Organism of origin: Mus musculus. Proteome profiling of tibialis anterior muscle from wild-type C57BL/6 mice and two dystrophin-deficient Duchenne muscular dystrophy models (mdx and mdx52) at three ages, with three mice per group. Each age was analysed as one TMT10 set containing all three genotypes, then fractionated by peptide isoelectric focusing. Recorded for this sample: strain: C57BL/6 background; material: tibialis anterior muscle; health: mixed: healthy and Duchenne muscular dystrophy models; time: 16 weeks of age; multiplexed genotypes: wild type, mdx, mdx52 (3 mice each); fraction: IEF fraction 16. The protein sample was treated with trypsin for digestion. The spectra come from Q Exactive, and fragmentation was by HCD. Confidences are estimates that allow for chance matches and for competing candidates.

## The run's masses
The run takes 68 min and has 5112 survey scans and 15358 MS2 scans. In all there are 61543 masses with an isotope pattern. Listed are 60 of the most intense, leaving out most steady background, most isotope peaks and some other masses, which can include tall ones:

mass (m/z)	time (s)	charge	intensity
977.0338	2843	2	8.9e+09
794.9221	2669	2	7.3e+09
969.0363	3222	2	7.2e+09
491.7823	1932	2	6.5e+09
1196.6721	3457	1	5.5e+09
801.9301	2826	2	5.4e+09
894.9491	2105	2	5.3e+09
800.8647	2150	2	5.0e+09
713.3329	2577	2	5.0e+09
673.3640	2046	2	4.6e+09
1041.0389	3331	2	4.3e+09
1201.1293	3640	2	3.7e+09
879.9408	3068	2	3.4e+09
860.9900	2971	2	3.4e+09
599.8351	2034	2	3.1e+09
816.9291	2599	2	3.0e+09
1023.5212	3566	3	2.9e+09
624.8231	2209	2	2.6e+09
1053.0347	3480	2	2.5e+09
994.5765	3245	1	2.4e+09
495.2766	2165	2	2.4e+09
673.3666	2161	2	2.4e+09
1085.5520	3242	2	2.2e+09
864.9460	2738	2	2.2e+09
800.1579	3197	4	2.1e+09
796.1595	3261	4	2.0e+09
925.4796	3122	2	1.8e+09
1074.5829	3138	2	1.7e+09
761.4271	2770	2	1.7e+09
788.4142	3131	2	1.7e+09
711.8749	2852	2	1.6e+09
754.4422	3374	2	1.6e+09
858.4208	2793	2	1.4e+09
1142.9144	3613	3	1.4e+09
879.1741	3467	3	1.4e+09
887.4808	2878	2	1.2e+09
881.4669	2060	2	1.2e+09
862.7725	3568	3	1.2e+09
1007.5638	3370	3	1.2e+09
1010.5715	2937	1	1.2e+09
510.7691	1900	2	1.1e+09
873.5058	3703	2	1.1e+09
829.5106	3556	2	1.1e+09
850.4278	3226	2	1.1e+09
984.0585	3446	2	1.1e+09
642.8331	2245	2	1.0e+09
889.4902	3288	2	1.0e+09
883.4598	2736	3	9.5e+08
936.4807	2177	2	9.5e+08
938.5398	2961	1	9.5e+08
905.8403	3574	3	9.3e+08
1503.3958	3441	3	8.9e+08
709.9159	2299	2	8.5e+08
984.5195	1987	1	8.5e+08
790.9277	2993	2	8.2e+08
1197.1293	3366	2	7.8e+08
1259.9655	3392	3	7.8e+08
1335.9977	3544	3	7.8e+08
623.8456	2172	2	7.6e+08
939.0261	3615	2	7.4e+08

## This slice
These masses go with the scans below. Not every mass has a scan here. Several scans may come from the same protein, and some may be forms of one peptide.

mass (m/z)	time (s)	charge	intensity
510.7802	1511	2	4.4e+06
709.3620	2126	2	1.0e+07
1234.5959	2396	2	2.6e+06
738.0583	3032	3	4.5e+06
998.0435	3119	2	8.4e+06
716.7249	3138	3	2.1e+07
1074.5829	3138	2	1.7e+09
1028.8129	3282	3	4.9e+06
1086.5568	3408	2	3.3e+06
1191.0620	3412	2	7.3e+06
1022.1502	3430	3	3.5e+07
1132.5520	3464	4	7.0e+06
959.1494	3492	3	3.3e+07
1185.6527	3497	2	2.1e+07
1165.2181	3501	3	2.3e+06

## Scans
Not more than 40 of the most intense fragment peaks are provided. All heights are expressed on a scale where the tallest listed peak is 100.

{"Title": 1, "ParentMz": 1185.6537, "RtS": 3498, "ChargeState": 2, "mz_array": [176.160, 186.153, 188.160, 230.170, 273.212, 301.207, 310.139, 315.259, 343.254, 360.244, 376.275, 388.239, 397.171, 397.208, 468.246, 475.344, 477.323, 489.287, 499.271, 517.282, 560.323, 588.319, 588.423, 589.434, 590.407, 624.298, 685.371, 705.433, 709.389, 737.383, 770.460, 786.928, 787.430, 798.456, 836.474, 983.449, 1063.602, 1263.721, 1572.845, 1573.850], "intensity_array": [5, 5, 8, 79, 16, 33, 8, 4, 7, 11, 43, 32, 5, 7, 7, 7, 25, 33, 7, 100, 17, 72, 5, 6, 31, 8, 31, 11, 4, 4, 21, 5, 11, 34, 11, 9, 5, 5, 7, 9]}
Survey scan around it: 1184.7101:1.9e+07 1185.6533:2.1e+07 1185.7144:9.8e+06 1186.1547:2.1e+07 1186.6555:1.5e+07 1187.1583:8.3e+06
Match: (+229.16)-ASEAPLPPDSLNIMDITK(+229.16) [near certain]
Protein: Titin (Ttn, A2ASS6)
Annotation: {"230.170": "tag ion", "273.212": "a1", "301.207": "b1", "310.139": "internal PPD", "360.244": "a2", "376.275": "y1", "388.239": "b2", "397.171": "internal PPDS", "477.323": "y2", "489.287": "a3", "499.271": "b3-H2O", "517.282": "b3", "560.323": "a4", "588.319": "b4", "590.407": "y3", "624.298": "internal PPDSLN", "685.371": "b5", "705.433": "y4", "770.460": "a6", "786.928": "y12++", "798.456": "b6", "836.474": "y5", "1063.602": "y7", "1263.721": "y9", "1572.845": "y12", "1573.850": "y12 iso1"}

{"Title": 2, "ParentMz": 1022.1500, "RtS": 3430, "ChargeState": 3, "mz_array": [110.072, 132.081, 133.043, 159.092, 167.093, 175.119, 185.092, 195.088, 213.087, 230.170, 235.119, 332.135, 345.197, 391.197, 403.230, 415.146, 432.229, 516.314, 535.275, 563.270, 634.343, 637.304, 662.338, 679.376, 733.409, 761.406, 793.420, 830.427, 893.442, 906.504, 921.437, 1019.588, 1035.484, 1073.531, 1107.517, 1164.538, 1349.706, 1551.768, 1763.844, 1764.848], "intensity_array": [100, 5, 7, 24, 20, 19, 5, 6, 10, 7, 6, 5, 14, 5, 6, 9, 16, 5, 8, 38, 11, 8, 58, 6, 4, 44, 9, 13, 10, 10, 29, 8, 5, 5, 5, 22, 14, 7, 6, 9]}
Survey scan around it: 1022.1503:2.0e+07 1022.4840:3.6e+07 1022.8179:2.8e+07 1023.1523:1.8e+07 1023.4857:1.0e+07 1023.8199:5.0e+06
Match: (+229.16)-DSMVVC(+57.02)WGHPDSDGGSEIINYIVER [near certain]
Protein: Titin (Ttn, A2ASS6)
Annotation: {"110.072": "imm(H)", "133.043": "imm(C(cam))", "159.092": "imm(W)", "167.093": "internal GH-CO", "175.119": "y1", "185.092": "internal PD-CO", "195.088": "internal GH", "213.087": "internal PD", "230.170": "tag ion", "235.119": "internal HP", "345.197": "b1", "391.197": "internal INY", "403.230": "y3", "415.146": "internal PDSD", "432.229": "b2", "516.314": "y4", "535.275": "a3", "563.270": "b3", "634.343": "a4", "662.338": "b4", "679.376": "y5", "733.409": "a5", "761.406": "b5", "793.420": "y6", "893.442": "a6", "906.504": "y7", "921.437": "b6", "1019.588": "y8", "1107.517": "b7", "1164.538": "b8", "1349.706": "y12", "1551.768": "y14", "1763.844": "y16", "1764.848": "y16 iso1"}

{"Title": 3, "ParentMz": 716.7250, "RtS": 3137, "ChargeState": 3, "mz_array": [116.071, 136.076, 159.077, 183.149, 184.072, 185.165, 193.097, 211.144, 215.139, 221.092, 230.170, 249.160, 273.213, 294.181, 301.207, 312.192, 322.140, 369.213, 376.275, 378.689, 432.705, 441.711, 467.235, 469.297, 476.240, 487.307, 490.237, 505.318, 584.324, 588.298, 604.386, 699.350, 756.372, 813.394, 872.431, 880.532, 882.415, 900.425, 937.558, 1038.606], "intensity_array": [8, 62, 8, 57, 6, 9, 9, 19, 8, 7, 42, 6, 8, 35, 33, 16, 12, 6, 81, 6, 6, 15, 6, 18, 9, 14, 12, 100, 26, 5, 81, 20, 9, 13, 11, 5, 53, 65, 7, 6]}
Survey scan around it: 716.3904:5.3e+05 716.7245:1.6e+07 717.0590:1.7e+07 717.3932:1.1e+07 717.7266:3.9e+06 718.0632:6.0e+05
Match: (+229.16)-APADDGGSPITGYLVEK(+229.16) [near certain]
Protein: Titin (Ttn, A2ASS6)
Annotation: {"136.076": "imm(Y)", "159.077": "internal TG", "183.149": "internal PI-CO", "193.097": "internal GY-CO", "211.144": "internal PI", "215.139": "internal IT", "221.092": "internal GY", "230.170": "tag ion", "273.213": "a1", "294.181": "y3-NH3++", "301.207": "b1", "312.192": "internal PIT", "322.140": "internal TGY", "369.213": "internal PITG", "376.275": "y1", "469.297": "b3", "487.307": "y2-H2O", "505.318": "y2", "584.324": "b4", "604.386": "y3", "699.350": "b5", "756.372": "b6", "813.394": "b7", "872.431": "a8", "880.532": "y5", "882.415": "b8-H2O", "900.425": "b8", "937.558": "y6", "1038.606": "y7"}

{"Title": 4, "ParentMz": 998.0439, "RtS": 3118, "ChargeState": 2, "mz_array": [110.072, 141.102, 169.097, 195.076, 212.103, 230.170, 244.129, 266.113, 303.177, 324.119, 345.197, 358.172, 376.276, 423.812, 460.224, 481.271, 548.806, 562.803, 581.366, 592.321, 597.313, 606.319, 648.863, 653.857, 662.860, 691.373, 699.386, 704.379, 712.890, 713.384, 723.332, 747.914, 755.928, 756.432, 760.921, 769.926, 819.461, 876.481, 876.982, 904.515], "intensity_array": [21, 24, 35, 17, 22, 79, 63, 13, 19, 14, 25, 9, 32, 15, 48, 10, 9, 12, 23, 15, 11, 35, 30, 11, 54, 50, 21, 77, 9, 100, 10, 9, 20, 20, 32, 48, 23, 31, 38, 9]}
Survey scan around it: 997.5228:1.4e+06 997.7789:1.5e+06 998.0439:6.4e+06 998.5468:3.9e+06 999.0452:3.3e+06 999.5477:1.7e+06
Match: (+229.16)-DDSGK(+229.16)YSLTLVNPAG [near certain]
Protein: Titin (Ttn, A2ASS6)
Annotation: {"141.102": "internal PA-CO", "169.097": "internal PA", "212.103": "internal NP", "230.170": "tag ion", "244.129": "y3", "345.197": "b1", "358.172": "y4", "460.224": "b2", "597.313": "b7-H2O++", "606.319": "b7++", "653.857": "b8-H2O++", "662.860": "b8++", "704.379": "b9-H2O++", "713.384": "b9++", "760.921": "b10-H2O++", "769.926": "b10++", "819.461": "b11++", "876.481": "b12++", "876.982": "b12++ iso1"}

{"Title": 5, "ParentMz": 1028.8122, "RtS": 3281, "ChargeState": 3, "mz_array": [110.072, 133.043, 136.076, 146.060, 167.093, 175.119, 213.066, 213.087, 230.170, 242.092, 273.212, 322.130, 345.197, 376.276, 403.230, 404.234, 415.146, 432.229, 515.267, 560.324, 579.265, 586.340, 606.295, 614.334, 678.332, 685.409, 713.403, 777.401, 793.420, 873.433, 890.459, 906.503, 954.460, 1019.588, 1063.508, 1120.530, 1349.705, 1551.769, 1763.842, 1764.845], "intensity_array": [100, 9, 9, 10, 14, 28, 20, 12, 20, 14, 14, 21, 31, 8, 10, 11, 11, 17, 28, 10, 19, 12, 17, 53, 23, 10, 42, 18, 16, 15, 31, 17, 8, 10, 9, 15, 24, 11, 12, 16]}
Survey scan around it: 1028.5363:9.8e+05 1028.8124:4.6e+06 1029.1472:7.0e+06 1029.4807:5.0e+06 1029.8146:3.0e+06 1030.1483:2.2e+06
Against scan 2, the neutral mass is about 19.99 Da heavier. Recurring here: scan 2's y1, y3, y6, y7, y8, y12, y14 and y16.
Match: (+229.16)-DSM(+15.99)VVC(+57.02)W(+3.99)GHPDSDGGSEIINYIVER [very likely]
Protein: Titin (Ttn, A2ASS6)
Annotation: {"110.072": "imm(H)", "133.043": "imm(C(cam))", "136.076": "imm(Y)", "175.119": "y1", "213.087": "internal PD", "230.170": "tag ion", "345.197": "b1", "403.230": "y3", "404.234": "a2", "415.146": "internal PDSD", "432.229": "b2", "515.267": "b3-CH4SO", "579.265": "b3", "614.334": "b4-CH4SO", "678.332": "b4", "713.403": "b5-CH4SO", "777.401": "b5", "793.420": "y6", "873.433": "b6-CH4SO", "906.503": "y7", "1019.588": "y8", "1063.508": "b7-CH4SO", "1120.530": "b8-CH4SO", "1349.705": "y12", "1551.769": "y14", "1763.842": "y16", "1764.845": "y16 iso1"}

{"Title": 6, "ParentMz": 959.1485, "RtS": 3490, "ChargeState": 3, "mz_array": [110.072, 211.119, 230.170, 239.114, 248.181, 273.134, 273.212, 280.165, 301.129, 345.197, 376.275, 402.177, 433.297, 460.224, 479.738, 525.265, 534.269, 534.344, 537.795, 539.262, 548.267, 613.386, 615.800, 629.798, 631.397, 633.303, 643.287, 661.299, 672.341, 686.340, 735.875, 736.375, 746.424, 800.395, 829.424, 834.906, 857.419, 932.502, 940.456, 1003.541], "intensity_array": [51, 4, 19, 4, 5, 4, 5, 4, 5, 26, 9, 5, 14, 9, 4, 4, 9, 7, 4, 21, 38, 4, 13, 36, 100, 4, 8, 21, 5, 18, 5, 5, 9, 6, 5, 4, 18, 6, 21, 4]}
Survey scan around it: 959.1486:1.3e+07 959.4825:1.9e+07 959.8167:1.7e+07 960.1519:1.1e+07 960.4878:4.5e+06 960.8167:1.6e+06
Match: (+229.16)-N(+0.98)DGGSPVTHYIVEC(+57.02)LAWDPTGK(+229.16) [near certain]
Protein: Titin (Ttn, A2ASS6)
Annotation: {"110.072": "imm(H)", "211.119": "internal TH-CO", "230.170": "tag ion", "239.114": "internal TH", "273.134": "internal HY-CO", "301.129": "internal HY", "345.197": "b1", "376.275": "y1", "402.177": "internal THY", "433.297": "y2", "460.224": "b2", "534.344": "y3", "539.262": "b9-H2O++", "548.267": "b9++", "613.386": "y4-H2O", "629.798": "b10++", "631.397": "y4", "633.303": "a5", "643.287": "b5-H2O", "661.299": "b5", "686.340": "b11++", "735.875": "b12++", "736.375": "b12++ iso1", "746.424": "y5", "800.395": "b13++", "829.424": "a7", "857.419": "b7", "932.502": "y6", "940.456": "b8-H2O", "1003.541": "y7"}

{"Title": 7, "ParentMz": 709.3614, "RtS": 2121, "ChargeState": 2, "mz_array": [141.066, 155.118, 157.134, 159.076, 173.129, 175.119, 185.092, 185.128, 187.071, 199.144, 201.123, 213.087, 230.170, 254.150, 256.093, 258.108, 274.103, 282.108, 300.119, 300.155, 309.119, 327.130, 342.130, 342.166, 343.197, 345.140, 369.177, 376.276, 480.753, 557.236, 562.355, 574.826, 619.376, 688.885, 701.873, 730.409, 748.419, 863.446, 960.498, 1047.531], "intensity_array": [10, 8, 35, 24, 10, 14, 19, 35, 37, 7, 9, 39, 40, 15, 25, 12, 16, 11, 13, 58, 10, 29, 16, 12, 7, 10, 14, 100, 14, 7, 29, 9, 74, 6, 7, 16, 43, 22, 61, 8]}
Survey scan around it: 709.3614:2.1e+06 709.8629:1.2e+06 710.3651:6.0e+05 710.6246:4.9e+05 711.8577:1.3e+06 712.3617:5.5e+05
Match: IADASPDEGWK(+229.16) [near certain]
Protein: Titin (Ttn, A2ASS6)
Annotation: {"141.066": "internal AS-H2O", "157.134": "a2", "159.076": "internal AS", "185.092": "internal SP", "185.128": "b2", "187.071": "internal AD", "213.087": "internal PD", "230.170": "tag ion", "256.093": "internal DAS-H2O", "258.108": "internal ADA", "274.103": "internal DAS", "282.108": "internal SPD-H2O", "300.119": "internal SPD", "300.155": "b3", "342.130": "internal PDE", "345.140": "internal ADAS", "376.276": "y1", "480.753": "y6++", "562.355": "y2", "619.376": "y3", "730.409": "y4-H2O", "748.419": "y4", "863.446": "y5", "960.498": "y6", "1047.531": "y7"}

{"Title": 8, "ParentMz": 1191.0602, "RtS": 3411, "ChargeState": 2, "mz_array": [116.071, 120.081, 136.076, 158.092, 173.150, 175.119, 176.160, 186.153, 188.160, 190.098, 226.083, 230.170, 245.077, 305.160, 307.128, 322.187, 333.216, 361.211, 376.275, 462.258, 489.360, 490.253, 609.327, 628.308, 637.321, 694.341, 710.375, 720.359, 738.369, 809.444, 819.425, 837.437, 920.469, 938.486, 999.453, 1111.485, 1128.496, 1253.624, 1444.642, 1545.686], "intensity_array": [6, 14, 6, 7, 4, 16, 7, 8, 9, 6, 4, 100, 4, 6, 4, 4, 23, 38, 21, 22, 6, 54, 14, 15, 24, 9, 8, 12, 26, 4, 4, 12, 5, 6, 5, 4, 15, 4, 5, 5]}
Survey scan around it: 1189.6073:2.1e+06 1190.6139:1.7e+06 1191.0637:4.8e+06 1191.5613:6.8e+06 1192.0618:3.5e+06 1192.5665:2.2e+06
Match: (+229.16)-MEFTVTSLDENQEYE(+14.02)FR [very likely]
Protein: Titin (Ttn, A2ASS6)
Annotation: {"120.081": "imm(F)", "136.076": "imm(Y)", "158.092": "y1-NH3", "175.119": "y1", "230.170": "tag ion", "245.077": "internal DE", "305.160": "y2-NH3", "307.128": "internal YE(+14.02)", "322.187": "y2", "333.216": "a1", "361.211": "b1", "462.258": "a2", "490.253": "b2", "609.327": "a3", "628.308": "y4", "637.321": "b3", "710.375": "a4", "720.359": "b4-H2O", "738.369": "b4", "809.444": "a5", "819.425": "b5-H2O", "837.437": "b5", "920.469": "b6-H2O", "938.486": "b6", "999.453": "y7", "1128.496": "y8", "1253.624": "b9"}

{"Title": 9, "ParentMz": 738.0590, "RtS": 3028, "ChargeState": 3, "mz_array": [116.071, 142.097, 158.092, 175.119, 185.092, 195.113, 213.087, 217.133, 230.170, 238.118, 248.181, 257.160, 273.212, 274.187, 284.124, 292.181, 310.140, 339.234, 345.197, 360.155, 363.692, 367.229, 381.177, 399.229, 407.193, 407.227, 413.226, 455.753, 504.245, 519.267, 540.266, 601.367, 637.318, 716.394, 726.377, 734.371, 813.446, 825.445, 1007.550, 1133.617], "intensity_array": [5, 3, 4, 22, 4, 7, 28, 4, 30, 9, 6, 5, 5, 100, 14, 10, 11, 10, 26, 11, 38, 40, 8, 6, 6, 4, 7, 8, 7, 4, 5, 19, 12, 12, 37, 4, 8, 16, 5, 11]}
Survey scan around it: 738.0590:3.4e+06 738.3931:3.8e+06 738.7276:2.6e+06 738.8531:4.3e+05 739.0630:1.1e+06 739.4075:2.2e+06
Match: (+229.16)-HPFDVPDAPPPPN(+0.98)IVDVR [near certain]
Protein: Titin (Ttn, A2ASS6)
Annotation: {"158.092": "y1-NH3", "175.119": "y1", "185.092": "internal PD-CO", "195.113": "y3++", "213.087": "internal PD", "230.170": "tag ion", "257.160": "y2-NH3", "274.187": "y2", "284.124": "internal PDA", "292.181": "y5-H2O++", "310.140": "internal PPN(+0.98)", "339.234": "a1", "360.155": "internal PFD", "363.692": "b4++", "367.229": "b1", "381.177": "internal PDAP", "407.193": "internal PPPN(+0.98)", "407.227": "y7++", "413.226": "b5++", "455.753": "y8++", "504.245": "internal PPPPN(+0.98)", "519.267": "b7++", "540.266": "internal PN(+0.98)IVD", "601.367": "y5", "637.318": "y12-NH3++", "716.394": "y6", "726.377": "b4", "813.446": "y7", "825.445": "b5", "1007.550": "y9"}

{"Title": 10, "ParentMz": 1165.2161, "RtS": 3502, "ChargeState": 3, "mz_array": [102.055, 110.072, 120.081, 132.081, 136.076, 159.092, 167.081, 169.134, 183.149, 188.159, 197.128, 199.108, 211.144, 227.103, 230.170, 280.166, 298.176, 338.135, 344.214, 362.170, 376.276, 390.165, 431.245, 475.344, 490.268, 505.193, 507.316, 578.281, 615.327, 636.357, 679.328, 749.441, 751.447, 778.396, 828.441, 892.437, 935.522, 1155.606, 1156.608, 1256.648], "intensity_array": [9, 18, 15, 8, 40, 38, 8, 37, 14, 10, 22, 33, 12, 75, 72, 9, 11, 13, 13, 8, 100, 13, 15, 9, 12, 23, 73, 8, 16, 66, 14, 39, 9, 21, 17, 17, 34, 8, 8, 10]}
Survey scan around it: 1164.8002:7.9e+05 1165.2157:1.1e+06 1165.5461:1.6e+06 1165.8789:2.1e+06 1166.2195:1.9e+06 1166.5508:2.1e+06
Match: (+229.16)-NSM(+15.99)TVNWEEPEYDGGSPVTGYWLEMK(+229.16) [near certain]
Protein: Titin (Ttn, A2ASS6)
Annotation: {"102.055": "imm(E)", "136.076": "imm(Y)", "159.092": "imm(W)", "169.134": "internal PV-CO", "197.128": "internal PV", "199.108": "internal EP-CO", "227.103": "internal EP", "230.170": "tag ion", "280.166": "internal PVT-H2O", "298.176": "internal PVT", "344.214": "b1", "376.276": "y1", "390.165": "internal PEY", "431.245": "b2", "505.193": "internal PEYD", "507.316": "y2", "578.281": "b3", "615.327": "b4-CH4SO", "636.357": "y3", "679.328": "b4", "749.441": "y4", "778.396": "b5", "828.441": "b6-CH4SO", "892.437": "b6", "935.522": "y5", "1155.606": "y7", "1156.608": "y7 iso1", "1256.648": "y8"}

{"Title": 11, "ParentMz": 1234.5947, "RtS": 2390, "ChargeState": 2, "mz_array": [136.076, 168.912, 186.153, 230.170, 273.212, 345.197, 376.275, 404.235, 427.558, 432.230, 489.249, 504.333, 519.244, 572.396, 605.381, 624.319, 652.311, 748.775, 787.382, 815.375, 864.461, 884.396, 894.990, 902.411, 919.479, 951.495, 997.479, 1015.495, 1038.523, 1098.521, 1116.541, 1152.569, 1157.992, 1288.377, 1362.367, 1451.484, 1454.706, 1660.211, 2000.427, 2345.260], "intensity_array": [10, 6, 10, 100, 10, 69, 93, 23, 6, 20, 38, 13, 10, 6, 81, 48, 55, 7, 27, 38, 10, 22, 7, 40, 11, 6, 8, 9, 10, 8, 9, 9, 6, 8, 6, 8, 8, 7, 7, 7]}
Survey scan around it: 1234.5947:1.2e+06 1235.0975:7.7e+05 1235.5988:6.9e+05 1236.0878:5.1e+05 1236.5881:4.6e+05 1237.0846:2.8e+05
Match: (+229.16)-DSGYYSLTAENSSGSDTQK(+229.16) [near certain]
Protein: Titin (Ttn, A2ASS6)
Annotation: {"136.076": "imm(Y)", "230.170": "tag ion", "345.197": "b1", "376.275": "y1", "404.235": "a2", "432.230": "b2", "489.249": "b3", "504.333": "y2", "605.381": "y3", "624.319": "a4", "652.311": "b4", "787.382": "a5", "815.375": "b5", "864.461": "y6", "884.396": "b6-H2O", "902.411": "b6", "951.495": "y7", "997.479": "b7-H2O", "1015.495": "b7", "1038.523": "y8", "1098.521": "b8-H2O", "1116.541": "b8", "1152.569": "y9"}

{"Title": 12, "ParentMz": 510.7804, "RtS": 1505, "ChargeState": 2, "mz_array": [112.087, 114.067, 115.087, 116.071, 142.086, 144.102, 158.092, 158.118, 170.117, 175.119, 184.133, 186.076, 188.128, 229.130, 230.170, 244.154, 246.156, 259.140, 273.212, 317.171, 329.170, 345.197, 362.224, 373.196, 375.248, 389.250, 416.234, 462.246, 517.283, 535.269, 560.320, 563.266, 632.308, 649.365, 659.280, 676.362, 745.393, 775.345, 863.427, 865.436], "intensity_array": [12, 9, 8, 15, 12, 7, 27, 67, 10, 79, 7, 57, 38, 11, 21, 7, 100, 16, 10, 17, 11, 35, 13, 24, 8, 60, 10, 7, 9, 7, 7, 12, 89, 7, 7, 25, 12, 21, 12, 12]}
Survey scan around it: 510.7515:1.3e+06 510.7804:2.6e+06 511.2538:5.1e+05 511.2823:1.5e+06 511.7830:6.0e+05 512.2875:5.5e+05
Match: (+229.16)-DATDLTR [near certain]
Protein: Titin (Ttn, A2ASS6)
Annotation: {"112.087": "imm(R-NH3)", "158.092": "y1-NH3", "175.119": "y1", "230.170": "tag ion", "259.140": "y2-NH3", "345.197": "b1", "389.250": "y3", "416.234": "b2", "517.283": "b3", "632.308": "b4", "676.362": "y6", "745.393": "b5"}

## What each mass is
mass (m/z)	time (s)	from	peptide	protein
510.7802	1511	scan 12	(+229.16)-DATDLTR	Ttn
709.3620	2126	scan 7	IADASPDEGWK(+229.16)	Ttn
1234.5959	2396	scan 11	(+229.16)-DSGYYSLTAENSSGSDTQK(+229.16)	Ttn
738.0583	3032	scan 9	(+229.16)-HPFDVPDAPPPPN(+0.98)IVDVR	Ttn
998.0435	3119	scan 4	(+229.16)-DDSGK(+229.16)YSLTLVNPAG	Ttn
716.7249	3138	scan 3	(+229.16)-APADDGGSPITGYLVEK(+229.16)	Ttn
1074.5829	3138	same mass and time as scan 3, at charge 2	(+229.16)-APADDGGSPITGYLVEK(+229.16)	Ttn
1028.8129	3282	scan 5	(+229.16)-DSM(+15.99)VVC(+57.02)W(+3.99)GHPDSDGGSEIINYIVER	Ttn
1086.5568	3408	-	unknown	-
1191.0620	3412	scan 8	(+229.16)-MEFTVTSLDENQEYE(+14.02)FR	Ttn
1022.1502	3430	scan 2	(+229.16)-DSMVVC(+57.02)WGHPDSDGGSEIINYIVER	Ttn
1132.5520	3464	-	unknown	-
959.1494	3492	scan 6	(+229.16)-N(+0.98)DGGSPVTHYIVEC(+57.02)LAWDPTGK(+229.16)	Ttn
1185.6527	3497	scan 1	(+229.16)-ASEAPLPPDSLNIMDITK(+229.16)	Ttn
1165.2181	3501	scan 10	(+229.16)-NSM(+15.99)TVNWEEPEYDGGSPVTGYWLEMK(+229.16)	Ttn

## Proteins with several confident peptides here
- Scans 1, 2, 3, 4, 5, 6, 7, 8, 9, 10, 11 and 12: 11 peptides of Titin (Ttn, A2ASS6). These scans cover residues 17826-17847, 18120-18145, 20029-20035, 20328-20338, 20349-20365, 20460-20474, 20754-20772, 21299-21315, 21960-21977, 22750-22767 and 23458-23482 of its 35213 residues.